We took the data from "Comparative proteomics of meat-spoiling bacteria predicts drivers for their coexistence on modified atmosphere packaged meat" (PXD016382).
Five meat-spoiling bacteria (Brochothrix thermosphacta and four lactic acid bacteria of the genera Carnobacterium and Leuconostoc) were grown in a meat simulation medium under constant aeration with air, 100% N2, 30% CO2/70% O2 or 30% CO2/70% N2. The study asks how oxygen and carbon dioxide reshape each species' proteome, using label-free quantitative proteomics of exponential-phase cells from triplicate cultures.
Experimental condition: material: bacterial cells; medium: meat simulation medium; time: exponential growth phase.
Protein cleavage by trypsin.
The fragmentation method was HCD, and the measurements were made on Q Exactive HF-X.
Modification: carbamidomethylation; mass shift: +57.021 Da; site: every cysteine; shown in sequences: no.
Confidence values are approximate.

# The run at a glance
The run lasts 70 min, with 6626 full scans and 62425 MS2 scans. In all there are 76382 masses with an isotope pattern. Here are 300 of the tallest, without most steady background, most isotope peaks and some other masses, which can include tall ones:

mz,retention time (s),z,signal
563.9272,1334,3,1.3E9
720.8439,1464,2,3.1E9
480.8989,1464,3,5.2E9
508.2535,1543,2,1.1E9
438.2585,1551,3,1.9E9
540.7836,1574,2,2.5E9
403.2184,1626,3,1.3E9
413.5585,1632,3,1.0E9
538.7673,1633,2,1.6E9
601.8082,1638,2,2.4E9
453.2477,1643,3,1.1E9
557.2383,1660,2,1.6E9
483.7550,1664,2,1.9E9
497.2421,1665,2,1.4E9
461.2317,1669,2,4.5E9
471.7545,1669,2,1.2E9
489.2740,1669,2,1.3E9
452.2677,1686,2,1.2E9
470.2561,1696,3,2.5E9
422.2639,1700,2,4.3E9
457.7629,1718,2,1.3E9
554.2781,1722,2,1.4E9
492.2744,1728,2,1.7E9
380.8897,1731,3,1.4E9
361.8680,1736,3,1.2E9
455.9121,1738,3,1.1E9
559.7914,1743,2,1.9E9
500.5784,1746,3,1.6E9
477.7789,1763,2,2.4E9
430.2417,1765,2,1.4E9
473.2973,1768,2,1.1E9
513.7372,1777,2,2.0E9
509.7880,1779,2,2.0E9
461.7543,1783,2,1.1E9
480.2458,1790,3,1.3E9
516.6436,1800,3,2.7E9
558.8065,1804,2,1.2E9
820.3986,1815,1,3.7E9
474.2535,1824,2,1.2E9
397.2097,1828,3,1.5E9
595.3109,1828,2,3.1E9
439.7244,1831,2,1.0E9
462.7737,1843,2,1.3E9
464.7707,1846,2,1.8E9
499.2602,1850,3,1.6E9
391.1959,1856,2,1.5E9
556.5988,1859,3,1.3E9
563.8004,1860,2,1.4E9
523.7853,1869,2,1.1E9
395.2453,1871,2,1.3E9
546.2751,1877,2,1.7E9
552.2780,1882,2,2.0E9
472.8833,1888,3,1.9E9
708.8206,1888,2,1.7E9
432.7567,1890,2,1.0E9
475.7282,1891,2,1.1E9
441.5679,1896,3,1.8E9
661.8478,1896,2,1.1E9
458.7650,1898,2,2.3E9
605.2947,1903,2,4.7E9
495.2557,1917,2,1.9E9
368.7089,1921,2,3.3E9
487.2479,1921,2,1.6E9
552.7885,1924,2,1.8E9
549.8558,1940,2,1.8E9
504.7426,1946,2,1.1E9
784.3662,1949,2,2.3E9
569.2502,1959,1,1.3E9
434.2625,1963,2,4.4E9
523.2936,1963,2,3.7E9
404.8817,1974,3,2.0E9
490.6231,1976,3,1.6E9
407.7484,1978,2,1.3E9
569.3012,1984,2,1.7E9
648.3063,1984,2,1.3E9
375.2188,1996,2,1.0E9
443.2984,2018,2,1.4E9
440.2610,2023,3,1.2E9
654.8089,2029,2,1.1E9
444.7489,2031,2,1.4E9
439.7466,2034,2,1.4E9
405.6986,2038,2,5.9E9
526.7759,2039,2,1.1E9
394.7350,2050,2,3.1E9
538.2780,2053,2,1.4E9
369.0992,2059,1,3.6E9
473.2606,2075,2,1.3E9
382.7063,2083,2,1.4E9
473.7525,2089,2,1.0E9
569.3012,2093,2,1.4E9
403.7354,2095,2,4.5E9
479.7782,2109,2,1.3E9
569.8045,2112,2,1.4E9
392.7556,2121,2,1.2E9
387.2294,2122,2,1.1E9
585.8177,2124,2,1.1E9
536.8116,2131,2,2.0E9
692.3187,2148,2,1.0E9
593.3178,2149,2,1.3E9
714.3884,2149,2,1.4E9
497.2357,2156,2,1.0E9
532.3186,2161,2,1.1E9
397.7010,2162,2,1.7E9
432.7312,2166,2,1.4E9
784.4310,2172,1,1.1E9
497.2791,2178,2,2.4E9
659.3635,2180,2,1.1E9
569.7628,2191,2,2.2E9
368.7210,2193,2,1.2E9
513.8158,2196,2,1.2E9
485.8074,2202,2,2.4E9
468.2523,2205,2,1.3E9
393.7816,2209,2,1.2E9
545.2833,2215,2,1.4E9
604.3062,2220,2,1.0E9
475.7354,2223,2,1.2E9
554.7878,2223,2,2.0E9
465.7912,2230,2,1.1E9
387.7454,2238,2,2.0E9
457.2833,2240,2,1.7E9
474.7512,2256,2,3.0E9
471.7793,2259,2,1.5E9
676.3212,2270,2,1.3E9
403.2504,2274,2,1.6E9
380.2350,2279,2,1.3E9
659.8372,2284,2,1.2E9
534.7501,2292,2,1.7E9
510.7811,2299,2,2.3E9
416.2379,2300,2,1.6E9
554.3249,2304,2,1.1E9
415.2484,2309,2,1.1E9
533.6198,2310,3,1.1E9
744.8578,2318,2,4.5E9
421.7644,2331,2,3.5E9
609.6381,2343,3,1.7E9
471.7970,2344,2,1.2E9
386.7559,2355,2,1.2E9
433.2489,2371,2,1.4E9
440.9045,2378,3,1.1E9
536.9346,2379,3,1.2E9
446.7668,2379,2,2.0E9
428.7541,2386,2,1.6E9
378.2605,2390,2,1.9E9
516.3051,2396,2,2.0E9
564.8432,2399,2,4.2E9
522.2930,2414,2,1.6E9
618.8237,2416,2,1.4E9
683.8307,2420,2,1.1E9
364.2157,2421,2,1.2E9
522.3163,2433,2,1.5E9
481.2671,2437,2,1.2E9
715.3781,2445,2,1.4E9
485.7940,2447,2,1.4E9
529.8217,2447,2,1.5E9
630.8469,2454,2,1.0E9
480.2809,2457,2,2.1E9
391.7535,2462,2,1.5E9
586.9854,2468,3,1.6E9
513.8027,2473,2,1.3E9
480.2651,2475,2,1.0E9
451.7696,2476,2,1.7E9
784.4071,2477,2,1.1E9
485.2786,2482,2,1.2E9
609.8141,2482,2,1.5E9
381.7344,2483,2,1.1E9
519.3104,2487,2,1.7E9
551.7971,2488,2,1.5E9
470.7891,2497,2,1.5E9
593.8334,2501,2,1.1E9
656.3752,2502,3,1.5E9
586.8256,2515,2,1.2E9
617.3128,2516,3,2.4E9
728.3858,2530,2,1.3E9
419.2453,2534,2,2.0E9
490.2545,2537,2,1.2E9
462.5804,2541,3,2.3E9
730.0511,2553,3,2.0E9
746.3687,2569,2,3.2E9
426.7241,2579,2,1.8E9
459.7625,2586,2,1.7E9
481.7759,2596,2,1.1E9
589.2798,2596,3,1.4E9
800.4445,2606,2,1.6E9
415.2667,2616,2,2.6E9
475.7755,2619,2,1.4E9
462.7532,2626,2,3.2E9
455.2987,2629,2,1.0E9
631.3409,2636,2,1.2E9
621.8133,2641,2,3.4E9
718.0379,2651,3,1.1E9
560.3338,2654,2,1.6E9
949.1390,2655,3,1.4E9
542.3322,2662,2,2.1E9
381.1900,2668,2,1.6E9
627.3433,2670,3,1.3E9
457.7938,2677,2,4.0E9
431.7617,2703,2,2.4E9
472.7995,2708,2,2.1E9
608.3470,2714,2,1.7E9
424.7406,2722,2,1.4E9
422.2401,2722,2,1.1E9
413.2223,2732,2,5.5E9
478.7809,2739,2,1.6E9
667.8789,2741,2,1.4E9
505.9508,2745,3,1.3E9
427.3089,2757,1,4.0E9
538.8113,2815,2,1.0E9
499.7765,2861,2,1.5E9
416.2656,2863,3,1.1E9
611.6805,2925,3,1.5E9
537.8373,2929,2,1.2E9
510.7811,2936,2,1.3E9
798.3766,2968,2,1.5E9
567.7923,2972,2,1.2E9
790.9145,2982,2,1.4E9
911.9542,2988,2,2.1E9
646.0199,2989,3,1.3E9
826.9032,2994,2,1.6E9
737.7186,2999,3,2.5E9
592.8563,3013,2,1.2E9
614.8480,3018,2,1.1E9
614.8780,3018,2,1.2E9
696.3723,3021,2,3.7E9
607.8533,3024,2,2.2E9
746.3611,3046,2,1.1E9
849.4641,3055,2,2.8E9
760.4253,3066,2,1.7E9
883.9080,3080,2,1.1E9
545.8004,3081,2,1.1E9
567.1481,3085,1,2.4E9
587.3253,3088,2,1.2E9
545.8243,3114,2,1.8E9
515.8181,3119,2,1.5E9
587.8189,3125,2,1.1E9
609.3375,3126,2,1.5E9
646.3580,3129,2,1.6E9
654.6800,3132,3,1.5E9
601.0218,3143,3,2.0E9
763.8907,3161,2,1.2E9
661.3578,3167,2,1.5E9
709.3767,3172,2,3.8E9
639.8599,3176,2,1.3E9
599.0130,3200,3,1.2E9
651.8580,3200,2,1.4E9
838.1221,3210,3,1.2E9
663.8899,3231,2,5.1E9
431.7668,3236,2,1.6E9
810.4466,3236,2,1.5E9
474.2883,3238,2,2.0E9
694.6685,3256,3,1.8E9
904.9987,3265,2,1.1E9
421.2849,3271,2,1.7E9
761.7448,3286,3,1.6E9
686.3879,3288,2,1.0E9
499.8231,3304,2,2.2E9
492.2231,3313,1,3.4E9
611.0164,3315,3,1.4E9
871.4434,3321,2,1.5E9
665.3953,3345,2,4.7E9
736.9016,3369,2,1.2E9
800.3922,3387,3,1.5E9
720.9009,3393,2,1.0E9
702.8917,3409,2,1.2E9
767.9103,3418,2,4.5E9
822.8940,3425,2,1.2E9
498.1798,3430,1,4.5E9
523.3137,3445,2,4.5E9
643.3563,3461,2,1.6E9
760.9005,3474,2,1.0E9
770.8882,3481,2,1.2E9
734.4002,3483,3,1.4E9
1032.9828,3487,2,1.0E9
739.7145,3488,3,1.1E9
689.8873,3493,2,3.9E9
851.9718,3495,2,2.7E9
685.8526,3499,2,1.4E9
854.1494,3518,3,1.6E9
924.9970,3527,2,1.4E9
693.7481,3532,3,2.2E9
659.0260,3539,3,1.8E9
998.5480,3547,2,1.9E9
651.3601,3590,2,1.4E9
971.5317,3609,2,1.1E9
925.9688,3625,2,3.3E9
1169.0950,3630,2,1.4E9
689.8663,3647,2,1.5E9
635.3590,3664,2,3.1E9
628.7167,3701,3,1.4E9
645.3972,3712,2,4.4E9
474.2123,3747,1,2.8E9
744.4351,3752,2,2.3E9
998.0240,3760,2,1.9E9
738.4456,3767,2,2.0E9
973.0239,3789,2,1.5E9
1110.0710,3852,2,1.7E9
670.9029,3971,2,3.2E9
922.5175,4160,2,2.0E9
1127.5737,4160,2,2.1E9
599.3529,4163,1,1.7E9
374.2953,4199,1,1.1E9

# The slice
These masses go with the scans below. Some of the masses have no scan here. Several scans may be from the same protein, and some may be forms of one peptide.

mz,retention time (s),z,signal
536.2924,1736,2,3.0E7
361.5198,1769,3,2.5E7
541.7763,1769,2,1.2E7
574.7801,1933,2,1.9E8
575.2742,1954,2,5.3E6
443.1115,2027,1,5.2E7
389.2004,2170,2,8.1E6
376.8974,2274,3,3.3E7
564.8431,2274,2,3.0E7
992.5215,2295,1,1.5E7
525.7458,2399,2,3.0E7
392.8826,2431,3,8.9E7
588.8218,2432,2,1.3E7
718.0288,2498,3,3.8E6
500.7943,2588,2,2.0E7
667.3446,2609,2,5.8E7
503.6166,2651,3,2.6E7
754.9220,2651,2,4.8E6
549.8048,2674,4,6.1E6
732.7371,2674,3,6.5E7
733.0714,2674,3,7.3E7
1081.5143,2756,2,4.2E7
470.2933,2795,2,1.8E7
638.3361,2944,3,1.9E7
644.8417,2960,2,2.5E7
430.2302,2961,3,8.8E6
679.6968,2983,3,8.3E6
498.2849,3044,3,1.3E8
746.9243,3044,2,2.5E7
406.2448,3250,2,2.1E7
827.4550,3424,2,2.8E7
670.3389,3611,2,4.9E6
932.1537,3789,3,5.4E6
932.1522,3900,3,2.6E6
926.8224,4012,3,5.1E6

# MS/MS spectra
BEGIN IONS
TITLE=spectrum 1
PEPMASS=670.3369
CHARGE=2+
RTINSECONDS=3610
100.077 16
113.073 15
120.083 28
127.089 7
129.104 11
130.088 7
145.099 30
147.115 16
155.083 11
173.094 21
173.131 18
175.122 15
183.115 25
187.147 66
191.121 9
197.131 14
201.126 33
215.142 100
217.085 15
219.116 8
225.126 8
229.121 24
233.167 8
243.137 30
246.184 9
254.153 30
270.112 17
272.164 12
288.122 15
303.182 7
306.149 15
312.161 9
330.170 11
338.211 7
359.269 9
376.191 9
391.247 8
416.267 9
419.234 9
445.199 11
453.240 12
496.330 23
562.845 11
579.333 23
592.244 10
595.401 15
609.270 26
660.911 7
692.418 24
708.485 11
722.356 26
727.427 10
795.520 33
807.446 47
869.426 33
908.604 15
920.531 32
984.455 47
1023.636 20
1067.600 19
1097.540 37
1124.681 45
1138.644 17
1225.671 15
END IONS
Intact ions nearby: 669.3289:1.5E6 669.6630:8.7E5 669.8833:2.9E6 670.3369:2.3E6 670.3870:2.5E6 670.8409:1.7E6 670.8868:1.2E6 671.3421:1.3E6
Best match: EILDFIW[+31.9898]SER
Confidence in the match: 0.85
Alternatives: another sequence or form - 0.15
Source protein: Uncharacterized protein (RAK27_10650, A0AAW9K620)
Explained peaks: 175.122 [y1], 609.270 [y4], 722.356 [y5], 869.426 [y6], 984.455 [y7], 1097.540 [y8], 243.137 [b2], 592.244 [y4-NH3], 225.126 [b2-H2O], 338.211 [b3-H2O], 453.240 [b4-H2O], 215.142 [a2], 376.191 [int LDF], 120.083 [imm. F]

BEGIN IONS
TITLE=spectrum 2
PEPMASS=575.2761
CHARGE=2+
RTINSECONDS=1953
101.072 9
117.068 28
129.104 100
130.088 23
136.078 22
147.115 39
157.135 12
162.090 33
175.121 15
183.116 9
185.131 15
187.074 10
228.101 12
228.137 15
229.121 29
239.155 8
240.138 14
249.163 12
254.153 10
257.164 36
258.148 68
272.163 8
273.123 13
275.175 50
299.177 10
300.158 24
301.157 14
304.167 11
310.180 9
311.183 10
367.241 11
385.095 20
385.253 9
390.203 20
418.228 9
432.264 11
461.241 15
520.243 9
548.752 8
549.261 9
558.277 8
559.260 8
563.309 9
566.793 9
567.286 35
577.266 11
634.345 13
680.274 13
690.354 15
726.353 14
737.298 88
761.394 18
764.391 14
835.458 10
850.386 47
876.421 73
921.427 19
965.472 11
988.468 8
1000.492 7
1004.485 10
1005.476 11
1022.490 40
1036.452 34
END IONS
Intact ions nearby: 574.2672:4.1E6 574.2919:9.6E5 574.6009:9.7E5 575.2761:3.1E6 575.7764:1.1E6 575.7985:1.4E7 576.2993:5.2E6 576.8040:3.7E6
Best match: LN[+0.9840]ALGCSEER
Confidence in the match: 0.90
Source protein: Uncharacterized protein (RAK27_10650, A0AAW9K620)
Explained peaks: 175.121 [y1], 304.167 [y2], 520.243 [y4], 680.274 [y5], 737.298 [y6], 850.386 [y7], 921.427 [y8], 1036.452 [y9], 229.121 [b2], 300.158 [b3], 272.163 [a3]

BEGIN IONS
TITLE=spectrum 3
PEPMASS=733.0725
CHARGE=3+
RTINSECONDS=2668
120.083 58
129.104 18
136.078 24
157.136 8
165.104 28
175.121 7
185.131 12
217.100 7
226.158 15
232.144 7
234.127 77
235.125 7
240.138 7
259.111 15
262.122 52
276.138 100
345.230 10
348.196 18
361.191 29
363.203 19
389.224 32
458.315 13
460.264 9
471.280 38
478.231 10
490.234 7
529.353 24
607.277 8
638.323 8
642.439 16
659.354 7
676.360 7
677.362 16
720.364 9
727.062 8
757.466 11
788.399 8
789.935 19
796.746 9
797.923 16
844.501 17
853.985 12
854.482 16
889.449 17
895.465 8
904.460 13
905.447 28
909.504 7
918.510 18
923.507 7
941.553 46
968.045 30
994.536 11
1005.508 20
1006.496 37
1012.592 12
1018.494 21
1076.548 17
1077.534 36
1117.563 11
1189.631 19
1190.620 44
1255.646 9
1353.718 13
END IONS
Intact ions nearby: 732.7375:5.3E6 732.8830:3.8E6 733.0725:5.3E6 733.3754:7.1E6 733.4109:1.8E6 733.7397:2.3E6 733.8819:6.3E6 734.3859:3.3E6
Best match: NFVEKPKPEDAPSDLAIIGR selected as M+1
Confidence in the match: 0.99
Source protein: UTP--glucose-1-phosphate uridylyltransferase (galU, A0AAW9JYN3)
Explained peaks: 175.121 [y1], 232.144 [y2], 345.230 [y3], 458.315 [y4], 529.353 [y5], 642.439 [y6], 757.466 [y7], 844.501 [y8], 941.553 [y9], 471.280 [y9++], 1012.592 [y10], 1353.718 [y13], 677.362 [y13++], 789.935 [y15++], 853.985 [y16++], 918.510 [y17++], 968.045 [y18++], 262.122 [b2], 361.191 [b3], 490.234 [b4], 1255.646 [b11], 909.504 [y17-H2O++], 923.507 [b8-NH3], 234.127 [a2], 727.062 [prec-NH3+++], 157.136 [int LA-CO], 185.131 [int LA], 226.158 [int KP], 638.323 [int PKPEDA], 120.083 [imm. F], 854.482 [y16++ iso1]

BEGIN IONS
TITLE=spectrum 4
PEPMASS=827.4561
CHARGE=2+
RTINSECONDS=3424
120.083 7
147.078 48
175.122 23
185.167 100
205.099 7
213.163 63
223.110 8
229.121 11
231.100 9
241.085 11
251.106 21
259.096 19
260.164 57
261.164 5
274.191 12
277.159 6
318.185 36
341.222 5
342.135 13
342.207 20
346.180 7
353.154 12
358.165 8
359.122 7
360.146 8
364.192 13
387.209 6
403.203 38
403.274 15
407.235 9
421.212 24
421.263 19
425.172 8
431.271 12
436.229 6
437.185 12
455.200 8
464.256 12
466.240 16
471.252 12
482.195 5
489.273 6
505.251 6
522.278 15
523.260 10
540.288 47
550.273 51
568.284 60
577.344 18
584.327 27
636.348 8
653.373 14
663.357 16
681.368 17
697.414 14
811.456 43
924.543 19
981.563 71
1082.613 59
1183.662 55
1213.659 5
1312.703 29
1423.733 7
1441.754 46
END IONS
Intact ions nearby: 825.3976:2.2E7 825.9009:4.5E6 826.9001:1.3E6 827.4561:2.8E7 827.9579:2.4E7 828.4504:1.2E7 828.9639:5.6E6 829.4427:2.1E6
Best match: LVEETTGLNLYFVR
Confidence in the match: 0.99
Source protein: UTP--glucose-1-phosphate uridylyltransferase (galU, A0AAW9JYN3)
Explained peaks: 175.122 [y1], 274.191 [y2], 421.263 [y3], 584.327 [y4], 697.414 [y5], 811.456 [y6], 924.543 [y7], 981.563 [y8], 1082.613 [y9], 1183.662 [y10], 1312.703 [y11], 1441.754 [y12], 213.163 [b2], 342.207 [b3], 471.252 [b4], 1423.733 [y12-H2O], 185.167 [a2], 229.121 [int VE], 231.100 [int ET], 241.085 [int EE-H2O], 259.096 [int EE], 277.159 [int LY], 341.222 [int LNL], 342.135 [int EET-H2O], 358.165 [int VEE], 360.146 [int EET], 120.083 [imm. F]

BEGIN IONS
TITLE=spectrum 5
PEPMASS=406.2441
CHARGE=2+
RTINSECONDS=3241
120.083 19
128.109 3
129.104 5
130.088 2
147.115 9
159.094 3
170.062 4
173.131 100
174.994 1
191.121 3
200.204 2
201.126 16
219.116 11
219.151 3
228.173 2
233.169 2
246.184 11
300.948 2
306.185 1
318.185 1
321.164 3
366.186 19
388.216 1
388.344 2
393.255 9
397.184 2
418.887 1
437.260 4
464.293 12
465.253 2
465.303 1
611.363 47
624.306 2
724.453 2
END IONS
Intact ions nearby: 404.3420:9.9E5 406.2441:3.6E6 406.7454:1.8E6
Best match: SLFAFVK
Confidence in the match: 0.99
Source protein: Uncharacterized protein (RAK27_10650, A0AAW9K620)
Explained peaks: 147.115 [y1], 246.184 [y2], 393.255 [y3], 464.293 [y4], 611.363 [y5], 306.185 [y5++], 724.453 [y6], 201.126 [b2], 129.104 [y1-H2O], 130.088 [y1-NH3], 228.173 [y2-H2O], 173.131 [a2], 191.121 [int FA-CO], 219.116 [int FA], 318.185 [int AFV], 366.186 [int FAF], 465.253 [int FAFV], 120.083 [imm. F]

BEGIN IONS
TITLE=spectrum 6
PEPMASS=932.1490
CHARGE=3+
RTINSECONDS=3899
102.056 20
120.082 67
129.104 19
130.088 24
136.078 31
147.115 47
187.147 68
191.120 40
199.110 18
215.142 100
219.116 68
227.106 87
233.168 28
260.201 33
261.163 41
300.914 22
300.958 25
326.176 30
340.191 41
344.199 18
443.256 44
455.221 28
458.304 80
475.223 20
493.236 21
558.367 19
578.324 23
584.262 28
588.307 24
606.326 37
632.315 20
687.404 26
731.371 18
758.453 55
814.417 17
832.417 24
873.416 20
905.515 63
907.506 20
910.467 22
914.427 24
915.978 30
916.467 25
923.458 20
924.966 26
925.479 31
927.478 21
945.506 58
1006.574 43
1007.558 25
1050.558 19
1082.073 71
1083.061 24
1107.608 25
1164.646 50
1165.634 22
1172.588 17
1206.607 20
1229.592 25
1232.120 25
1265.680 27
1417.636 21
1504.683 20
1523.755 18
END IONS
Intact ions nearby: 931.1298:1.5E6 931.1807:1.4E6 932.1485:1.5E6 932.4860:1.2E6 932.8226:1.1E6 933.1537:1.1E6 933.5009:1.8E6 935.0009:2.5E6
Best match: AFIGNEPFVVMLGDDIM[+15.9949]EDKVPLTK
Confidence in the match: 0.55
Alternatives: AFIGNEPFVVM[+15.9949]LGDDIMEDKVPLTK - 0.30
Localization is not certain.
Source protein: UTP--glucose-1-phosphate uridylyltransferase (galU, A0AAW9JYN3)
Explained peaks for the first candidate: 147.115 [y1], 458.304 [y4], 910.467 [y16++], 1082.073 [y19++], 1232.120 [y22++], 219.116 [b2], 632.315 [b6], 129.104 [y1-H2O], 130.088 [y1-NH3], 191.120 [a2], 344.199 [int PFV], 687.404 [int PFVVML], 102.056 [imm. E], 120.082 [imm. F]
Another precursor seems to contribute: TLLDYPEIPEVEETGTTFAENALLK/3 at m/z 931.81, with 215.142 [b2], 260.201 [y2], 443.256 [b4], 558.367 [y5], 606.326 [b5], 758.453 [y7], 832.417 [b7], 905.515 [y8], 945.506 [b8], 1006.574 [y9], 1164.646 [y11]

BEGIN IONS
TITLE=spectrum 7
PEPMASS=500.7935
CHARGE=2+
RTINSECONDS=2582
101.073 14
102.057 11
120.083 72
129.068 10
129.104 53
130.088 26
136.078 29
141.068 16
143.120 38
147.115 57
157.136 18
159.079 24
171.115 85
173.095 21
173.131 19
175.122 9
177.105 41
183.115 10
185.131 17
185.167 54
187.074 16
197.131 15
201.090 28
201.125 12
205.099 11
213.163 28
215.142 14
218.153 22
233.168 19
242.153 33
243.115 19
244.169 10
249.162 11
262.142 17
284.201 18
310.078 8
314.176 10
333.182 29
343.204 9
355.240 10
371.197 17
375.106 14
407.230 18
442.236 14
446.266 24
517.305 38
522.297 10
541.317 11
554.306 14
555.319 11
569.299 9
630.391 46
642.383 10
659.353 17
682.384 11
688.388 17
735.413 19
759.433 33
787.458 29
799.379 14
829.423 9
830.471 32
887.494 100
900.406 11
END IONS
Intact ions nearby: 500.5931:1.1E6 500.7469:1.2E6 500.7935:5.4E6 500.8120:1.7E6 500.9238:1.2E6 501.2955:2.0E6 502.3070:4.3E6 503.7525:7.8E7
Best match: LGAELALADK
Confidence in the match: 0.99
Source protein: UTP--glucose-1-phosphate uridylyltransferase (galU, A0AAW9JYN3)
Explained peaks: 147.115 [y1], 262.142 [y2], 333.182 [y3], 446.266 [y4], 517.305 [y5], 630.391 [y6], 759.433 [y7], 830.471 [y8], 887.494 [y9], 171.115 [b2], 242.153 [b3], 371.197 [b4], 555.319 [b6], 129.104 [y1-H2O], 130.088 [y1-NH3], 407.230 [y8-NH3++], 143.120 [a2], 343.204 [a4], 314.176 [int AEL], 102.057 [imm. E]

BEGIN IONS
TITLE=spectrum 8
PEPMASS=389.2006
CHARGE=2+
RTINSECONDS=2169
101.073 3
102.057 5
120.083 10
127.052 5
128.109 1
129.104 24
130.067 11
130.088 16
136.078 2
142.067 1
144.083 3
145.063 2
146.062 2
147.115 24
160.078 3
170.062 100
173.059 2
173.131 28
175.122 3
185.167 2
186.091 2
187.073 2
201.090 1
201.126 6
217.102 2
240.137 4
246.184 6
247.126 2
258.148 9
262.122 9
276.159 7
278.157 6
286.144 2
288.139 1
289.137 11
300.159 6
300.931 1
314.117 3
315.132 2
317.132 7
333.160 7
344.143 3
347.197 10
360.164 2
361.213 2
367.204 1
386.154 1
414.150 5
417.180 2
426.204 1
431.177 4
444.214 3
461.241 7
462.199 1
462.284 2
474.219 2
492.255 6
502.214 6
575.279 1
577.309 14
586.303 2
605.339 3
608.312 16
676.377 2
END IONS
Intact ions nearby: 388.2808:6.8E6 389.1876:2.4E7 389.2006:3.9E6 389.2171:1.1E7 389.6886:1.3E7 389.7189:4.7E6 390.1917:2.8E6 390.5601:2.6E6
Best match: GDIMDVK
Confidence in the match: 0.99
Source protein: Uncharacterized protein (RAK27_10650, A0AAW9K620)
Explained peaks: 147.115 [y1], 246.184 [y2], 361.213 [y3], 492.255 [y4], 605.339 [y5], 173.059 [b2], 286.144 [b3], 129.104 [y1-H2O], 130.088 [y1-NH3], 145.063 [a2], 258.148 [a3]

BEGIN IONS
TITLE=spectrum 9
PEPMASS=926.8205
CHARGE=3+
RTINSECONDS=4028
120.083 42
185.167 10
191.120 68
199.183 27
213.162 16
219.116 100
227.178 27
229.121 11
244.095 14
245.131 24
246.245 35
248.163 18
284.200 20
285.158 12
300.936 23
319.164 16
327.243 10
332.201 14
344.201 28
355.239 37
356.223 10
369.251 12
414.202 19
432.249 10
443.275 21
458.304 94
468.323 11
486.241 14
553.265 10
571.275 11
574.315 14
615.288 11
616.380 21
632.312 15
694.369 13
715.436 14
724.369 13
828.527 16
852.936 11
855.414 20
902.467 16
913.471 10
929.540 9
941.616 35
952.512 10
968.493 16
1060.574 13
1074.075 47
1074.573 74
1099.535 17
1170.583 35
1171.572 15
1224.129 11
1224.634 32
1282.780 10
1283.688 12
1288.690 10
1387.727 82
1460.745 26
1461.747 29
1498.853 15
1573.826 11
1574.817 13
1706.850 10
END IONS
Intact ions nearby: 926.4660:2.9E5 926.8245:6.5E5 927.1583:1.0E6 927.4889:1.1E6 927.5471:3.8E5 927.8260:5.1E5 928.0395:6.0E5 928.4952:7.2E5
Best match: AFIGNEPFVVMLGDDIMEDKVPLTK
Confidence in the match: 0.99
Source protein: UTP--glucose-1-phosphate uridylyltransferase (galU, A0AAW9JYN3)
Explained peaks: 248.163 [y2], 458.304 [y4], 929.540 [y8], 1060.574 [y9], 1288.690 [y11], 1460.745 [y13], 1573.826 [y14], 852.936 [y15++], 902.467 [y16++], 1074.075 [y19++], 1224.129 [y22++], 219.116 [b2], 332.201 [b3], 632.312 [b6], 1074.573 [b10], 486.241 [b5-NH3], 615.288 [b6-NH3], 191.120 [a2], 244.095 [int NE], 245.131 [int PF], 285.158 [int IGN], 344.201 [int PFV], 414.202 [int IGNE], 443.275 [int VVML], 574.315 [int PFVVM], 120.083 [imm. F], 1461.747 [y13 iso1], 1574.817 [y14 iso1]
Another precursor seems to contribute: EVVNEIAMLMAYEVSR/2 at m/z 927.47, with 229.121 [b2], 571.275 [b5], 724.369 [y6], 855.414 [y7], 968.493 [y8], 1099.535 [y9], 1170.583 [y10]

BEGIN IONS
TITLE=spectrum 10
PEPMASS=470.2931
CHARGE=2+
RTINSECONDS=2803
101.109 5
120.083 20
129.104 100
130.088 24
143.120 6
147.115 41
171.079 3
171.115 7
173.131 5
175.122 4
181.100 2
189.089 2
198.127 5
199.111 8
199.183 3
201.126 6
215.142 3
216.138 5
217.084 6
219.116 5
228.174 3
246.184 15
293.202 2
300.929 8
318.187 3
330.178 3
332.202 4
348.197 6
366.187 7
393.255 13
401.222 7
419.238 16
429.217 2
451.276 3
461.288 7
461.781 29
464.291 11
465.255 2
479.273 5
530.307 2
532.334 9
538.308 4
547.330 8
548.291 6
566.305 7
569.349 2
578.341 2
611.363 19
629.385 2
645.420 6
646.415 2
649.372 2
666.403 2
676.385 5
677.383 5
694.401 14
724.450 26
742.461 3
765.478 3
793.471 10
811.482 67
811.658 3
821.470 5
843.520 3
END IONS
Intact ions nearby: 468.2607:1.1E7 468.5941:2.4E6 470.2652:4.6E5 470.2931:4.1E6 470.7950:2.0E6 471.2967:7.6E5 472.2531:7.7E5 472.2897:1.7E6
Relative to scan 5, this peptide measures about 128.10 Da heavier. Shared peaks include scan 5's y1, y2, y3, y4, y5 and y6.
Best match: KSLFAFVK
Confidence in the match: 0.99
Source protein: Uncharacterized protein (RAK27_10650, A0AAW9K620)
Explained peaks: 147.115 [y1], 246.184 [y2], 393.255 [y3], 464.291 [y4], 611.363 [y5], 724.450 [y6], 811.482 [y7], 216.138 [b2], 547.330 [b5], 694.401 [b6], 793.471 [b7], 129.104 [y1-H2O], 130.088 [y1-NH3], 228.174 [y2-H2O], 198.127 [b2-H2O], 199.111 [b2-NH3], 530.307 [b5-NH3], 676.385 [b6-H2O], 101.109 [a1], 666.403 [a6], 765.478 [a7], 461.288 [prec-H2O++], 461.781 [prec-NH3++], 173.131 [int SL-CO], 201.126 [int SL], 219.116 [int FA], 318.187 [int AFV], 332.202 [int LFA], 348.197 [int SLF], 366.187 [int FAF], 419.238 [int SLFA], 465.255 [int FAFV], 479.273 [int LFAF], 120.083 [imm. F]

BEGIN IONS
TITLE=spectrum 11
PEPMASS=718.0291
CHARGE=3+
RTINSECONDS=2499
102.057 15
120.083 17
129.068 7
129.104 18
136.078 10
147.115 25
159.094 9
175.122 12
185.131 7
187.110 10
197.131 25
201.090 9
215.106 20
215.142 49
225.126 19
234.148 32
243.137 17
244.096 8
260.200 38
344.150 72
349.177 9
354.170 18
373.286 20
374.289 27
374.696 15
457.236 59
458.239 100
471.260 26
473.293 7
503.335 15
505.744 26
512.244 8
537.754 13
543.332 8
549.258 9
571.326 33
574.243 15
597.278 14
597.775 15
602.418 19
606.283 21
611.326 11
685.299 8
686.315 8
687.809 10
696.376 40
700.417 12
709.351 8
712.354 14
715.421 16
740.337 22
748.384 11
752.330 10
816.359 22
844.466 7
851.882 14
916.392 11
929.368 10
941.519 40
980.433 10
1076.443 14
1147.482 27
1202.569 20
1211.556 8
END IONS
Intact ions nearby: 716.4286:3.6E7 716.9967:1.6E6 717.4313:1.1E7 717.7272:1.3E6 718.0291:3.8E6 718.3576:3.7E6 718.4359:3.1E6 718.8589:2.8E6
Best match: RPIEDHFDSNPELEANLR
Confidence in the match: 0.90
Source protein: UTP--glucose-1-phosphate uridylyltransferase (galU, A0AAW9JYN3)
Explained peaks: 175.122 [y1], 473.293 [y4], 715.421 [y6], 844.466 [y7], 941.519 [y8], 471.260 [y8++], 611.326 [b5], 748.384 [b6], 374.696 [b6++], 505.744 [b8++], 549.258 [b9++], 1211.556 [b10], 606.283 [b10++], 597.278 [b10-H2O++], 597.775 [b10-NH3++], 712.354 [prec-NH3+++], 102.057 [imm. E], 120.083 [imm. F]

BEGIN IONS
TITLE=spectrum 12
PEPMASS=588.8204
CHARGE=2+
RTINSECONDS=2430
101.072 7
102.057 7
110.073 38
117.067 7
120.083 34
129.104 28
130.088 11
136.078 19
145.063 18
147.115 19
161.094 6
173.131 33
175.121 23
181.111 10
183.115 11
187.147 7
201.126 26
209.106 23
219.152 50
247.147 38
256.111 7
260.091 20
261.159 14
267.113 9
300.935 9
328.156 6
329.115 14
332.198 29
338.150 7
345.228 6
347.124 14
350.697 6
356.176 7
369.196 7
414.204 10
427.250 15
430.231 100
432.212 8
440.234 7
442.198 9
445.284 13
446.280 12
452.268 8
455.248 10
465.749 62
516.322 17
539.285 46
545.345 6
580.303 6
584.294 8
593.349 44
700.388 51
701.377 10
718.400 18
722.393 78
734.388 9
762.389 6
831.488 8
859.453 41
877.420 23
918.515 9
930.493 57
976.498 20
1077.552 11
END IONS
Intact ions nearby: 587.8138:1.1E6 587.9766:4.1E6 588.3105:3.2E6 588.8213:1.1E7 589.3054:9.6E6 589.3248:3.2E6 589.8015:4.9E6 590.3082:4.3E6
Best match: VFAHEFTGIR
Confidence in the match: 0.99
Source protein: UTP--glucose-1-phosphate uridylyltransferase (galU, A0AAW9JYN3)
Explained peaks: 175.121 [y1], 345.228 [y3], 446.280 [y4], 593.349 [y5], 722.393 [y6], 859.453 [y7], 430.231 [y7++], 930.493 [y8], 465.749 [y8++], 539.285 [y9++], 247.147 [b2], 455.248 [b4], 584.294 [b5], 219.152 [a2], 427.250 [a4], 580.303 [prec-NH3++], 181.111 [int AH-CO], 209.106 [int AH], 267.113 [int HE], 338.150 [int AHE], 356.176 [int FAH], 102.057 [imm. E], 110.073 [imm. H], 120.083 [imm. F]

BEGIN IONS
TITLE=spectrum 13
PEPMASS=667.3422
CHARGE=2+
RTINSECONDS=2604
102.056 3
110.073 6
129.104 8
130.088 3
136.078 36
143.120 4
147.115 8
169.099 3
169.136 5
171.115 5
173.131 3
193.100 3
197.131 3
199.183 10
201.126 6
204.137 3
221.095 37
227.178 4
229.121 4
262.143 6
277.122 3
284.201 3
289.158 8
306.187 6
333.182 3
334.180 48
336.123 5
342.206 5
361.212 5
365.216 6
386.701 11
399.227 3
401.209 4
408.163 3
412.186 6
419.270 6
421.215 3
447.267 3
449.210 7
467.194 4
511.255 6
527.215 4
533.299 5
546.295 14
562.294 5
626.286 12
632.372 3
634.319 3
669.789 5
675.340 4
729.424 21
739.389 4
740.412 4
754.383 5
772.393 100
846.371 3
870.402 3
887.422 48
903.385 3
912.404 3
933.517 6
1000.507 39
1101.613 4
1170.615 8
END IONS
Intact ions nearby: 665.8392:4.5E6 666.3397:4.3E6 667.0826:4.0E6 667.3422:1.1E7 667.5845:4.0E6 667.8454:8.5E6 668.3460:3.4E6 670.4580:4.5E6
Best match: YGIIDPEGQVDK
Confidence in the match: 0.99
Source protein: UTP--glucose-1-phosphate uridylyltransferase (galU, A0AAW9JYN3)
Explained peaks: 147.115 [y1], 262.143 [y2], 361.212 [y3], 546.295 [y5], 675.340 [y6], 772.393 [y7], 386.701 [y7++], 887.422 [y8], 1000.507 [y9], 1170.615 [y11], 221.095 [b2], 334.180 [b3], 447.267 [b4], 562.294 [b5], 129.104 [y1-H2O], 130.088 [y1-NH3], 754.383 [y7-H2O], 870.402 [y8-NH3], 193.100 [a2], 306.187 [a3], 419.270 [a4], 143.120 [int GI-CO], 171.115 [int GI], 199.183 [int II-CO], 201.126 [int ID-CO], 227.178 [int II], 229.121 [int ID], 284.201 [int GII], 342.206 [int IID], 399.227 [int GIID], 412.186 [int PEGQ], 511.255 [int PEGQV], 626.286 [int PEGQVD], 102.056 [imm. E], 136.078 [imm. Y]
Another precursor seems to contribute: DDVHTSDGREPEINGSNIPVSIEGK/4 at m/z 667.08, with 204.137 [y2], 333.182 [y3], 467.194 [b4], 533.299 [y5], 632.372 [y6], 729.424 [y7]

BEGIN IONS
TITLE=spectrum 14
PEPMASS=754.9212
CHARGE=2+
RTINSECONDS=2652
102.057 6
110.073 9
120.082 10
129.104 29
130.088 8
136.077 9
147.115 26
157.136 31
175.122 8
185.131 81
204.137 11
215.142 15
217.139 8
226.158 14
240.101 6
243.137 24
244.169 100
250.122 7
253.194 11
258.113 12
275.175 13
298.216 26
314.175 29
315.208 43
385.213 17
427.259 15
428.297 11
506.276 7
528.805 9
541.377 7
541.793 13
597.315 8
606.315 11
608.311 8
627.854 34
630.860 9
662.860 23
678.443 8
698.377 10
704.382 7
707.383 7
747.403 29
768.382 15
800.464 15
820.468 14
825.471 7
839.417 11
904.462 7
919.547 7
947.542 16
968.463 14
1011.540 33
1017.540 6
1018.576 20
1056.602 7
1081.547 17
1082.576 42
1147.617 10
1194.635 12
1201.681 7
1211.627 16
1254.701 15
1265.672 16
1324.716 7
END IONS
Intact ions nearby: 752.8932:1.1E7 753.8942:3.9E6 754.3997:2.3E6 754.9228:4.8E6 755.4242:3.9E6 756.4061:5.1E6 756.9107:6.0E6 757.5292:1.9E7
Best match: LALEAGEM[+15.9949]HLLAPK
Confidence in the match: 0.99
Source protein: Uncharacterized protein (RAK27_10650, A0AAW9K620)
Explained peaks: 147.115 [y1], 244.169 [y2], 315.208 [y3], 428.297 [y4], 541.377 [y5], 678.443 [y6], 825.471 [y7], 1011.540 [y9], 506.276 [y9++], 1082.576 [y10], 541.793 [y10++], 1211.627 [y11], 606.315 [y11++], 1324.716 [y12], 662.860 [y12++], 698.377 [y13++], 185.131 [b2], 298.216 [b3], 427.259 [b4], 968.463 [b9], 1081.547 [b10], 1194.635 [b11], 1265.672 [b12], 129.104 [y1-H2O], 130.088 [y1-NH3], 226.158 [y2-H2O], 947.542 [y9-CH4SO], 1018.576 [y10-CH4SO], 597.315 [y11-H2O++], 630.860 [y12-CH4SO++], 904.462 [b9-CH4SO], 1201.681 [b12-CH4SO], 157.136 [a2], 215.142 [int LE-CO], 240.101 [int EAG-H2O], 243.137 [int LE], 258.113 [int EAG], 314.175 [int ALE], 385.213 [int ALEA], 102.057 [imm. E], 110.073 [imm. H]

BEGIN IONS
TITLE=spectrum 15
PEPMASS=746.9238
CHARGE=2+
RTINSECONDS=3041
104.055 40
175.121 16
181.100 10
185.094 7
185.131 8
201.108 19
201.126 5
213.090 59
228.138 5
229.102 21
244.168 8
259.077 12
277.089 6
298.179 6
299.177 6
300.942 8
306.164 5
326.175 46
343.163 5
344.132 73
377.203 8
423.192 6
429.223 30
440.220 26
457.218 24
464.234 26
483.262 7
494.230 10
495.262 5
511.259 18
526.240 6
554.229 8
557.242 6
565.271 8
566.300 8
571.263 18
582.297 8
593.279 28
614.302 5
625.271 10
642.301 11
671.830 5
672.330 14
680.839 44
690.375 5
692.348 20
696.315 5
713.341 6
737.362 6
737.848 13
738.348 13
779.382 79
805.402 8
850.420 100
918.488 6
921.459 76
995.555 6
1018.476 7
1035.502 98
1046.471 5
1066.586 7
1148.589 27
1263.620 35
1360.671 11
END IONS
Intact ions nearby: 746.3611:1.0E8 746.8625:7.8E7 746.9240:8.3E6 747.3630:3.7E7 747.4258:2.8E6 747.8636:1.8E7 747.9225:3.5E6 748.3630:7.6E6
Relative to scan 14, this peptide measures about 15.99 Da lighter. Shared peaks include that scan's b2 and y2. Shifted by that mass, divided by the ion's charge: scan 14's y10 to 1066.586, y13++ to 690.375.
Best match: LALEAGEMHLLAPK
Confidence in the match: 0.90
Source protein: Uncharacterized protein (RAK27_10650, A0AAW9K620)
Explained peaks: 244.168 [y2], 1066.586 [y10], 690.375 [y13++], 185.131 [b2], 298.179 [y3-NH3], 104.055 [imm. M]

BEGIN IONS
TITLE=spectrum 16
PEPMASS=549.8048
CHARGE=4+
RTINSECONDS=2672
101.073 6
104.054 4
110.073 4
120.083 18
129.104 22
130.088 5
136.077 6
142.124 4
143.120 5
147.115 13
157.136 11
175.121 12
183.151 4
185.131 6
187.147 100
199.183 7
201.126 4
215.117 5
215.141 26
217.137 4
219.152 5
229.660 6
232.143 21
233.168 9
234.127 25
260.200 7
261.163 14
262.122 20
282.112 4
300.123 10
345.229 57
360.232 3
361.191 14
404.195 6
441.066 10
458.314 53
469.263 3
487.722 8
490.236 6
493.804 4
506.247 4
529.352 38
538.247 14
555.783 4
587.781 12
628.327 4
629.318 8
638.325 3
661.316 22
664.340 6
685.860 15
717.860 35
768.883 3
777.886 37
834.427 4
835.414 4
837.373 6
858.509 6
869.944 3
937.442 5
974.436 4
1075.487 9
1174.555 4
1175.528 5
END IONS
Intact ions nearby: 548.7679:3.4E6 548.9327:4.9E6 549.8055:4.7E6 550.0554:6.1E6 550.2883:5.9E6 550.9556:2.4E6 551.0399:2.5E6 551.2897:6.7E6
Best match: NFVEKPKPEDAPSDLAIIGR
Confidence in the match: 0.99
Source protein: UTP--glucose-1-phosphate uridylyltransferase (galU, A0AAW9JYN3)
Explained peaks: 175.121 [y1], 232.143 [y2], 345.229 [y3], 458.314 [y4], 229.660 [y4++], 529.352 [y5], 262.122 [b2], 361.191 [b3], 490.236 [b4], 628.327 [b11++], 777.886 [b14++], 834.427 [b15++], 869.944 [b16++], 215.117 [y2-NH3], 768.883 [b14-H2O++], 234.127 [a2], 157.136 [int LA-CO], 185.131 [int LA], 282.112 [int PSD-H2O], 300.123 [int PSD], 638.325 [int PKPEDA], 120.083 [imm. F]
Another precursor seems to contribute: TIIFVTHDM[+15.9949]DEALK/3 at m/z 550.29, with 147.115 [y1], 215.141 [b2], 260.200 [y2], 837.373 [y7], 974.436 [y8], 1075.487 [y9], 1174.555 [y10]

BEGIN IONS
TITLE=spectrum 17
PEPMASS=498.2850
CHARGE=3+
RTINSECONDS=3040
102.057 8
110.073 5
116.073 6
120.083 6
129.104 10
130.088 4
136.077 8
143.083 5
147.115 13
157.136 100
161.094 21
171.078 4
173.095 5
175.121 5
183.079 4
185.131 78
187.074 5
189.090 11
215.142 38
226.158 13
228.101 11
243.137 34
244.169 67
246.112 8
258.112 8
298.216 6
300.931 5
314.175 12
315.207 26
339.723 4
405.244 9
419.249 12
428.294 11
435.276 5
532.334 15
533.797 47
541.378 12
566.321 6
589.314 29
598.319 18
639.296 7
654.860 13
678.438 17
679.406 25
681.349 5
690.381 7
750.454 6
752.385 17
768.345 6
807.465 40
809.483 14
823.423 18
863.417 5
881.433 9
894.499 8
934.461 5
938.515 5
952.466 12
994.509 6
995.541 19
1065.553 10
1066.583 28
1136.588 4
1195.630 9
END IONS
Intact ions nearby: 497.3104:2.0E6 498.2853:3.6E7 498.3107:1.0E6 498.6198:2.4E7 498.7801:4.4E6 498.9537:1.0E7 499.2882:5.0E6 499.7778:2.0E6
The same neutral mass as scan 15, at another charge and at about the same time. Recurring here: scan 15's b2, y2, y10 and y13++.
Best match: LALEAGEMHLLAPK
Confidence in the match: 0.99
Source protein: Uncharacterized protein (RAK27_10650, A0AAW9K620)
Explained peaks: 147.115 [y1], 244.169 [y2], 315.207 [y3], 428.294 [y4], 541.378 [y5], 678.438 [y6], 339.723 [y6++], 809.483 [y7], 405.244 [y7++], 995.541 [y9], 1066.583 [y10], 533.797 [y10++], 1195.630 [y11], 598.319 [y11++], 654.860 [y12++], 690.381 [y13++], 185.131 [b2], 298.216 [b3], 952.466 [b9], 1065.553 [b10], 129.104 [y1-H2O], 130.088 [y1-NH3], 226.158 [y2-H2O], 589.314 [y11-H2O++], 934.461 [b9-H2O], 157.136 [a2], 187.074 [int GE], 215.142 [int LE-CO], 243.137 [int LE], 258.112 [int EAG], 314.175 [int ALE], 435.276 [int HLLA], 102.057 [imm. E], 110.073 [imm. H]
Another precursor seems to contribute: TSGAFIMLR/2 at m/z 498.28, with 175.121 [y1], 189.090 [b2], 246.112 [b3], 419.249 [y3], 532.334 [y4], 679.406 [y5], 807.465 [y7], 894.499 [y8]

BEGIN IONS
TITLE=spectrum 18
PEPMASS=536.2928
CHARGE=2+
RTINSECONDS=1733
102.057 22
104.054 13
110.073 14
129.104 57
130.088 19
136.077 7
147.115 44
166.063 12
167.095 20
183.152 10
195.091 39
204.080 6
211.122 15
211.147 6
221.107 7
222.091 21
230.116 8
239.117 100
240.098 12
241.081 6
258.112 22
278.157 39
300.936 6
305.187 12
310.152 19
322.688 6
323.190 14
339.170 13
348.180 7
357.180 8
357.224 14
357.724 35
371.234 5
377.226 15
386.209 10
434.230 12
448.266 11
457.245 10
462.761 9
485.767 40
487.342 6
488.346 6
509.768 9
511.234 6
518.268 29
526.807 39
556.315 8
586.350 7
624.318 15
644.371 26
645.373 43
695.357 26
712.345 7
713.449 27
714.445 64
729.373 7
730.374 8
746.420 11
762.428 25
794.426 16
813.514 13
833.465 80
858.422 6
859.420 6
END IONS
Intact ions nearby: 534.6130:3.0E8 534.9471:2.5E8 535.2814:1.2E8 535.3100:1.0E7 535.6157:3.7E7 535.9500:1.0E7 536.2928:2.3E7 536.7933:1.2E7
Best match: THASNIAVMK
Confidence in the match: 0.99
Source protein: UTP--glucose-1-phosphate uridylyltransferase (galU, A0AAW9JYN3)
Explained peaks: 147.115 [y1], 278.157 [y2], 377.226 [y3], 448.266 [y4], 762.428 [y7], 833.465 [y8], 485.767 [y9++], 239.117 [b2], 310.152 [b3], 511.234 [b5], 624.318 [b6], 695.357 [b7], 348.180 [b7++], 794.426 [b8], 129.104 [y1-H2O], 130.088 [y1-NH3], 221.107 [b2-H2O], 211.122 [a2], 386.209 [int ASNI], 104.054 [imm. M], 110.073 [imm. H]

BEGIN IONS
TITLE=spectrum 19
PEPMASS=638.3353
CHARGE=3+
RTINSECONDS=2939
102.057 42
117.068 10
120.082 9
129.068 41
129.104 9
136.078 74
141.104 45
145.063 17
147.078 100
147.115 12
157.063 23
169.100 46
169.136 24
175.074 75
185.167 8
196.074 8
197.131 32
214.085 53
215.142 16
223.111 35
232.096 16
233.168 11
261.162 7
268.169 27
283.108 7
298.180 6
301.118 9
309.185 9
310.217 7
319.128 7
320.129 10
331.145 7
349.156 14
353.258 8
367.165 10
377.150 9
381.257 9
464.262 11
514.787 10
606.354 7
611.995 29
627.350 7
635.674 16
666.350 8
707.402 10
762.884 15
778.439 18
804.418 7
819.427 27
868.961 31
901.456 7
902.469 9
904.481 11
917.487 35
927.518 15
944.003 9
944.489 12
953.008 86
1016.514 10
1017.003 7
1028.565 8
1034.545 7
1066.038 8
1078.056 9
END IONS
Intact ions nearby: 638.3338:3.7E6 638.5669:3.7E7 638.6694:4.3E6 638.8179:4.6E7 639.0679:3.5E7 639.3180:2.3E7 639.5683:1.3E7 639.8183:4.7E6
Best match: unassigned

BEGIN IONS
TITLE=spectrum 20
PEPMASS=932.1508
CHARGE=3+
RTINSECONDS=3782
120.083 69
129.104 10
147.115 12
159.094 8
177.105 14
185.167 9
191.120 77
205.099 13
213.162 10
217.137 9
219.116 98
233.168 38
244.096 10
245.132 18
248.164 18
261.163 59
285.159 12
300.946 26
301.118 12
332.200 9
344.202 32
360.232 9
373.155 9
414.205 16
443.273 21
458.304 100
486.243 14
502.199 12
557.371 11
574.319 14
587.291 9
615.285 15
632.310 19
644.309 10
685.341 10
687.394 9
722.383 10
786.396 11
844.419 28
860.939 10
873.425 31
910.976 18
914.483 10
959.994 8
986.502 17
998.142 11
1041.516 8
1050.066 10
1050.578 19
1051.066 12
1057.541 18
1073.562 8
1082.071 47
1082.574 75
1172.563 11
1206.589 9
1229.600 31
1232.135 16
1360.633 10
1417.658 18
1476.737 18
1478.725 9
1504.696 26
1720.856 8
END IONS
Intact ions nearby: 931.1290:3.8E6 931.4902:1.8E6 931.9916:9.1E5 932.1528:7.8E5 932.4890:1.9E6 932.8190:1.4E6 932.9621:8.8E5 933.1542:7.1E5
Relative to scan 9, the neutral mass is about 15.99 Da heavier. The peaks in common include scan 9's b2, b3, b6, y2 and y4. Moved by the same mass, divided by the ion's charge: that scan's y13 to 1476.737, y15++ to 860.939, y19++ to 1082.071, y22++ to 1232.135.
Best match: AFIGNEPFVVMLGDDIM[+15.9949]EDKVPLTK
Confidence in the match: 0.90
Source protein: UTP--glucose-1-phosphate uridylyltransferase (galU, A0AAW9JYN3)
Explained peaks: 147.115 [y1], 248.164 [y2], 458.304 [y4], 557.371 [y5], 1476.737 [y13], 1720.856 [y15], 860.939 [y15++], 959.994 [y17++], 1082.071 [y19++], 1232.135 [y22++], 219.116 [b2], 332.200 [b3], 632.310 [b6], 129.104 [y1-H2O], 1050.066 [y19-CH4SO++], 1073.562 [y19-NH3++], 486.243 [b5-NH3], 615.285 [b6-NH3], 1057.541 [b10-NH3], 191.120 [a2], 217.137 [int PF-CO], 233.168 [int FI-CO], 244.096 [int NE], 245.132 [int PF], 261.163 [int FI], 285.159 [int IGN], 301.118 [int GNE], 344.202 [int PFV], 414.205 [int IGNE], 443.273 [int PFVV], 687.394 [int PFVVML], 120.083 [imm. F], 1082.574 [y19++ iso1]

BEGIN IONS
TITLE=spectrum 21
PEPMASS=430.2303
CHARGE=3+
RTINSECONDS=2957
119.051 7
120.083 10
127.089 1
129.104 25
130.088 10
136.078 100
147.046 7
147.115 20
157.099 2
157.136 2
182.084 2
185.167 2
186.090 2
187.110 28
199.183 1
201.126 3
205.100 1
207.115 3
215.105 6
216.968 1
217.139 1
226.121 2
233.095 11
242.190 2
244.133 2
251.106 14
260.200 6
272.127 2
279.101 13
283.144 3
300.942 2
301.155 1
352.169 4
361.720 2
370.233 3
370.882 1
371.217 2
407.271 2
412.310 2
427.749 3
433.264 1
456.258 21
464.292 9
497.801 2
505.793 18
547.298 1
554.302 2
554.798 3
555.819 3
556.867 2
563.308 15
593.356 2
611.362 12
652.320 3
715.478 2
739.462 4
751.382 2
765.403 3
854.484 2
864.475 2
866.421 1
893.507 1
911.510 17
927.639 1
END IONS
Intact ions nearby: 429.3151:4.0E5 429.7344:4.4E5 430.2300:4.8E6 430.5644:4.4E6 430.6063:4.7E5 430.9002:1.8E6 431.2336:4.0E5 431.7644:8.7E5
Best match: YDVGDKFGFLK
Confidence in the match: 0.99
Source protein: UTP--glucose-1-phosphate uridylyltransferase (galU, A0AAW9JYN3)
Explained peaks: 147.115 [y1], 260.200 [y2], 407.271 [y3], 464.292 [y4], 611.362 [y5], 739.462 [y6], 370.233 [y6++], 854.484 [y7], 427.749 [y7++], 911.510 [y8], 456.258 [y8++], 505.793 [y9++], 563.308 [y10++], 279.101 [b2], 129.104 [y1-H2O], 130.088 [y1-NH3], 242.190 [y2-H2O], 361.720 [y6-NH3++], 893.507 [y8-H2O], 554.302 [y10-H2O++], 554.798 [y10-NH3++], 251.106 [a2], 157.099 [int VG], 187.110 [int DV-CO], 205.100 [int FG], 215.105 [int DV], 244.133 [int DK], 272.127 [int DVG], 301.155 [int GDK], 352.169 [int FGF], 120.083 [imm. F], 136.078 [imm. Y]

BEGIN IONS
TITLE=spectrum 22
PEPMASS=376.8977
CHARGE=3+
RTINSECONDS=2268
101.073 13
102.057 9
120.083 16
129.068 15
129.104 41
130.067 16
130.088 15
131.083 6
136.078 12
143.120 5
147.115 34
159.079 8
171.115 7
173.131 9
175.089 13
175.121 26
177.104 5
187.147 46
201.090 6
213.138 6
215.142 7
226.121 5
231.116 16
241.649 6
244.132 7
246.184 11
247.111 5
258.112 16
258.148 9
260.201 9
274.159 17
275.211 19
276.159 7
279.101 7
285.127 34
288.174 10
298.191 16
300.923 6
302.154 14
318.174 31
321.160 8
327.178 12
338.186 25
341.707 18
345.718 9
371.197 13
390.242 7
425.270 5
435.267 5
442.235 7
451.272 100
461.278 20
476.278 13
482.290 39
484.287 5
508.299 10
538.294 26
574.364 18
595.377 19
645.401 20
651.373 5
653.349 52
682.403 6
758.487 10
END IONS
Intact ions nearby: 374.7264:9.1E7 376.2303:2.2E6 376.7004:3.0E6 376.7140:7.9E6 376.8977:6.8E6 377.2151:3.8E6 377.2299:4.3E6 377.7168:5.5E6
Compared with scan 7, the neutral mass is about 128.10 Da heavier. Recurring here: scan 7's b2, b4 and y1. Shifted by that mass: scan 7's y2 to 390.242 (y3 here), y3 to 461.278 (y4 here), y4 to 574.364 (y5 here), y5 to 645.401 (y6 here), y6 to 758.487 (y7 here).
Best match: LGAELALADKK
Confidence in the match: 0.99
Source protein: UTP--glucose-1-phosphate uridylyltransferase (galU, A0AAW9JYN3)
Explained peaks: 147.115 [y1], 275.211 [y2], 390.242 [y3], 461.278 [y4], 574.364 [y5], 645.401 [y6], 758.487 [y7], 508.299 [y10++], 171.115 [b2], 371.197 [b4], 484.287 [b5], 129.104 [y1-H2O], 130.088 [y1-NH3], 435.267 [y8-H2O++], 143.120 [a2], 102.057 [imm. E]

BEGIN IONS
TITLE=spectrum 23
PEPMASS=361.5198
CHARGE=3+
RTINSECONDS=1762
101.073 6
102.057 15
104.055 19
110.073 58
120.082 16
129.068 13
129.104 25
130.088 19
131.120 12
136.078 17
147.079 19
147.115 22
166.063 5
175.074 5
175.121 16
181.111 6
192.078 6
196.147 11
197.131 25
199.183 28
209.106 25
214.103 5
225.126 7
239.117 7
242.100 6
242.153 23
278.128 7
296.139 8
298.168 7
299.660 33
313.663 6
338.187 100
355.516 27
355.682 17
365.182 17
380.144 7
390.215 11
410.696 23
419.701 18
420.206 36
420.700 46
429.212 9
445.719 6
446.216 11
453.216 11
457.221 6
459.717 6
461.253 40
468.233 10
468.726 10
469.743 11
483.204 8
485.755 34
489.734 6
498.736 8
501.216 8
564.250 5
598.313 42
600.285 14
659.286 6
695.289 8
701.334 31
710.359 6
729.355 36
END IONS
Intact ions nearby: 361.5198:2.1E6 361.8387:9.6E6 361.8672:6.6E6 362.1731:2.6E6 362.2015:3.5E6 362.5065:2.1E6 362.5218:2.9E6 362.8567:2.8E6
Best match: QLMDRYEK
Confidence in the match: 0.99
Source protein: UTP--glucose-1-phosphate uridylyltransferase (galU, A0AAW9JYN3)
Explained peaks: 147.115 [y1], 298.168 [y4++], 710.359 [y5], 355.682 [y5++], 242.153 [b2], 468.726 [b7++], 129.104 [y1-H2O], 130.088 [y1-NH3], 225.126 [b2-NH3], 313.663 [b5-H2O++], 459.717 [b7-H2O++], 101.073 [a1], 355.516 [prec-H2O+++], 102.057 [imm. E], 104.055 [imm. M], 136.078 [imm. Y]
Another precursor seems to contribute: ILQMHANTR/3 at m/z 361.87, with 175.121 [y1], 390.215 [y3], 461.253 [y4], 598.313 [y5], 729.355 [y6]

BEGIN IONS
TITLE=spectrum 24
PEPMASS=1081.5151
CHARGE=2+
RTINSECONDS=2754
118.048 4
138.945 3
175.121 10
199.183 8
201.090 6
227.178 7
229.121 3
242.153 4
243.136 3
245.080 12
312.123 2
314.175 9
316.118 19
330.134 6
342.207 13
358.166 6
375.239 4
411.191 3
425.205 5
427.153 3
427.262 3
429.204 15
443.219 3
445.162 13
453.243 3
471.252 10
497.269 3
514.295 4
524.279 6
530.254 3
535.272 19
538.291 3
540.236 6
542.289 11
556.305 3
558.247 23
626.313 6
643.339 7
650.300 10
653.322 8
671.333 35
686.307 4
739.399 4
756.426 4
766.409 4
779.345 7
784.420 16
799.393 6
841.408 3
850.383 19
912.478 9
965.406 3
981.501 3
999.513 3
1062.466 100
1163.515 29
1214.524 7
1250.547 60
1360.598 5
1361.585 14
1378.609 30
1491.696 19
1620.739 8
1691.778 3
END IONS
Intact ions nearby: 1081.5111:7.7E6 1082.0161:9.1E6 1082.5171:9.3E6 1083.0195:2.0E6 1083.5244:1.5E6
Best match: LLDEAELQSTPDAEDCSIR
Confidence in the match: 0.99
Source protein: Uncharacterized protein (RAK27_10650, A0AAW9K620)
Explained peaks: 175.121 [y1], 375.239 [y3], 535.272 [y4], 650.300 [y5], 779.345 [y6], 850.383 [y7], 965.406 [y8], 1062.466 [y9], 1163.515 [y10], 1250.547 [y11], 1378.609 [y12], 1491.696 [y13], 1620.739 [y14], 1691.778 [y15], 227.178 [b2], 342.207 [b3], 471.252 [b4], 542.289 [b5], 671.333 [b6], 784.420 [b7], 912.478 [b8], 999.513 [b9], 1360.598 [y12-H2O], 1361.585 [y12-NH3], 453.243 [b4-H2O], 524.279 [b5-H2O], 653.322 [b6-H2O], 766.409 [b7-H2O], 981.501 [b9-H2O], 199.183 [a2], 514.295 [a5], 643.339 [a6], 756.426 [a7], 201.090 [int EA], 229.121 [int LD], 242.153 [int LQ], 243.136 [int EL], 245.080 [int DE], 312.123 [int EAE-H2O], 314.175 [int AEL], 316.118 [int DEA], 330.134 [int EAE], 358.166 [int LDE], 429.204 [int LDEA], 443.219 [int EAEL], 445.162 [int DEAE]

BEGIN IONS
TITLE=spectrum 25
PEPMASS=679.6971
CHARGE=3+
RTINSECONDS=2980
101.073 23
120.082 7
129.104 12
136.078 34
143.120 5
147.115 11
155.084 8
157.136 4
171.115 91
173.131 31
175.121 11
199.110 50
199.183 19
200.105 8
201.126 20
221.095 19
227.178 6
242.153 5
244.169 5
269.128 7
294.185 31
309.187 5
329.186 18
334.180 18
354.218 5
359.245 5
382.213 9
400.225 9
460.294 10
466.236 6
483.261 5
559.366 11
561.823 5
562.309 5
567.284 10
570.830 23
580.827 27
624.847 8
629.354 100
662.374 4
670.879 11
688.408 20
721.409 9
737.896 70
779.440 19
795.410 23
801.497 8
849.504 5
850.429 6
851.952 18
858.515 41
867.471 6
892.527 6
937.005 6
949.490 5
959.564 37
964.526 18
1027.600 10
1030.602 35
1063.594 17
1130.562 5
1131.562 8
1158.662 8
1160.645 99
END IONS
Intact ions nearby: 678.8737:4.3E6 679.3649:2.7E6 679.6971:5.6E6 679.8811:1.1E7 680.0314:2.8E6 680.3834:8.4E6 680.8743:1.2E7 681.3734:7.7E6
Best match: YGIIDPEGQVDKGLYNVR selected as M+1
Confidence in the match: 0.99
Source protein: UTP--glucose-1-phosphate uridylyltransferase (galU, A0AAW9JYN3)
Explained peaks: 175.121 [y1], 721.409 [y6], 849.504 [y7], 964.526 [y8], 1063.594 [y9], 624.847 [y11++], 737.896 [y13++], 795.410 [y14++], 851.952 [y15++], 937.005 [y17++], 221.095 [b2], 334.180 [b3], 400.225 [int VDKG], 101.073 [imm. Q], 136.078 [imm. Y]

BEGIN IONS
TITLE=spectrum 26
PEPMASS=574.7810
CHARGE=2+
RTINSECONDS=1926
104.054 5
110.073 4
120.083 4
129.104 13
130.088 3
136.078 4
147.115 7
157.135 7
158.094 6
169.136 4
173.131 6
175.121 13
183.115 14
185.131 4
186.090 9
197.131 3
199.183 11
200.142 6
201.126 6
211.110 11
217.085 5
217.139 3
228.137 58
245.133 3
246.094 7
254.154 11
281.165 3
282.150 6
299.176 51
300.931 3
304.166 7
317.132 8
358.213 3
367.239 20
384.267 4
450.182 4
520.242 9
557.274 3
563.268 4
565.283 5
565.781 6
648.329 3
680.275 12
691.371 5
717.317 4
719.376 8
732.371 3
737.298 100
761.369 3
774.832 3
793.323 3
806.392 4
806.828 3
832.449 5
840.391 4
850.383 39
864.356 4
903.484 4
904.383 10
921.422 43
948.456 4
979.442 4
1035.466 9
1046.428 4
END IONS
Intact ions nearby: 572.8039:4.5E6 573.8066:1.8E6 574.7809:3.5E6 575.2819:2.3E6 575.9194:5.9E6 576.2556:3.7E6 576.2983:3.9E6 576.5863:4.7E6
Compared with scan 2, the neutral mass is about 0.99 Da lighter. Shared peaks include that scan's y1, y2, y4, y5, y6, y7 and y8. Moved by the same mass: that scan's b2 to 228.137, b3 to 299.176, y9 to 1035.466.
Best match: LNALGCSEER
Confidence in the match: 0.99
Source protein: Uncharacterized protein (RAK27_10650, A0AAW9K620)
Explained peaks: 175.121 [y1], 304.166 [y2], 520.242 [y4], 680.275 [y5], 737.298 [y6], 850.383 [y7], 921.422 [y8], 1035.466 [y9], 228.137 [b2], 299.176 [b3], 158.094 [y1-NH3], 211.110 [b2-NH3], 281.165 [b3-H2O], 282.150 [b3-NH3], 200.142 [a2], 157.135 [int AL-CO], 185.131 [int AL], 186.090 [int NA], 217.085 [int SE]

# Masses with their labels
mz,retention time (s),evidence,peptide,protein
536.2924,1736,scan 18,THASNIAVMK,galU
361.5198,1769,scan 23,QLMDRYEK,galU
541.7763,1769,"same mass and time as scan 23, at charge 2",QLMDRYEK,galU
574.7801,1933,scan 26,LNALGCSEER,Uncharacterized protein (A0AAW9K620)
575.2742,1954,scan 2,LN[+0.9840]ALGCSEER,Uncharacterized protein (A0AAW9K620)
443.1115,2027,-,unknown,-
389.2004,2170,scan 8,GDIMDVK,Uncharacterized protein (A0AAW9K620)
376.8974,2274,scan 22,LGAELALADKK,galU
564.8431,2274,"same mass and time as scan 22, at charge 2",LGAELALADKK,galU
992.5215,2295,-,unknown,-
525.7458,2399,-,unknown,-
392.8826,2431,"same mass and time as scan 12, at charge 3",VFAHEFTGIR,galU
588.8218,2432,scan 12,VFAHEFTGIR,galU
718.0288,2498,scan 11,RPIEDHFDSNPELEANLR,galU
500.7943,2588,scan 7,LGAELALADK,galU
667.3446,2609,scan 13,YGIIDPEGQVDK,galU
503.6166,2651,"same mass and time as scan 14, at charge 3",LALEAGEM[+15.9949]HLLAPK,Uncharacterized protein (A0AAW9K620)
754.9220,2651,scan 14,LALEAGEM[+15.9949]HLLAPK,Uncharacterized protein (A0AAW9K620)
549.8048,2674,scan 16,NFVEKPKPEDAPSDLAIIGR,galU
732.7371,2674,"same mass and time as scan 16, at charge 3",NFVEKPKPEDAPSDLAIIGR,galU
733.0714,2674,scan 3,NFVEKPKPEDAPSDLAIIGR selected as M+1,galU
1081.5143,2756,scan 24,LLDEAELQSTPDAEDCSIR,Uncharacterized protein (A0AAW9K620)
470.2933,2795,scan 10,KSLFAFVK,Uncharacterized protein (A0AAW9K620)
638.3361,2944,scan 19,unknown,-
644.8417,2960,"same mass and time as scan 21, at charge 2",YDVGDKFGFLK,galU
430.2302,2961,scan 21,YDVGDKFGFLK,galU
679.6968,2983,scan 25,YGIIDPEGQVDKGLYNVR selected as M+1,galU
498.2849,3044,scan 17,LALEAGEMHLLAPK,Uncharacterized protein (A0AAW9K620)
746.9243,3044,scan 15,LALEAGEMHLLAPK,Uncharacterized protein (A0AAW9K620)
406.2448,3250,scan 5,SLFAFVK,Uncharacterized protein (A0AAW9K620)
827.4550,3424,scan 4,LVEETTGLNLYFVR,galU
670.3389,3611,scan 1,EILDFIW[+31.9898]SER,Uncharacterized protein (A0AAW9K620)
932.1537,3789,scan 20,AFIGNEPFVVMLGDDIM[+15.9949]EDKVPLTK,galU
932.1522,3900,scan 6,AFIGNEPFVVMLGDDIM[+15.9949]EDKVPLTK (site uncertain),galU
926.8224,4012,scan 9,AFIGNEPFVVMLGDDIMEDKVPLTK,galU

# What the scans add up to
- Scans 1, 2, 5, 8, 10, 14, 15, 17, 24 and 26: 7 peptides of Uncharacterized protein (RAK27_10650, A0AAW9K620). These scans cover residues 8-36, 42-70 and 84-93 of its 96 residues.
- Scans 3, 4, 6, 7, 9, 11, 12, 13, 16, 18, 20, 21, 22, 23 and 25: 12 peptides of UTP--glucose-1-phosphate uridylyltransferase (galU, A0AAW9JYN3). These scans cover residues 62-79, 89-102, 118-160, 169-206, 243-263 and 286-296 of its 307 residues.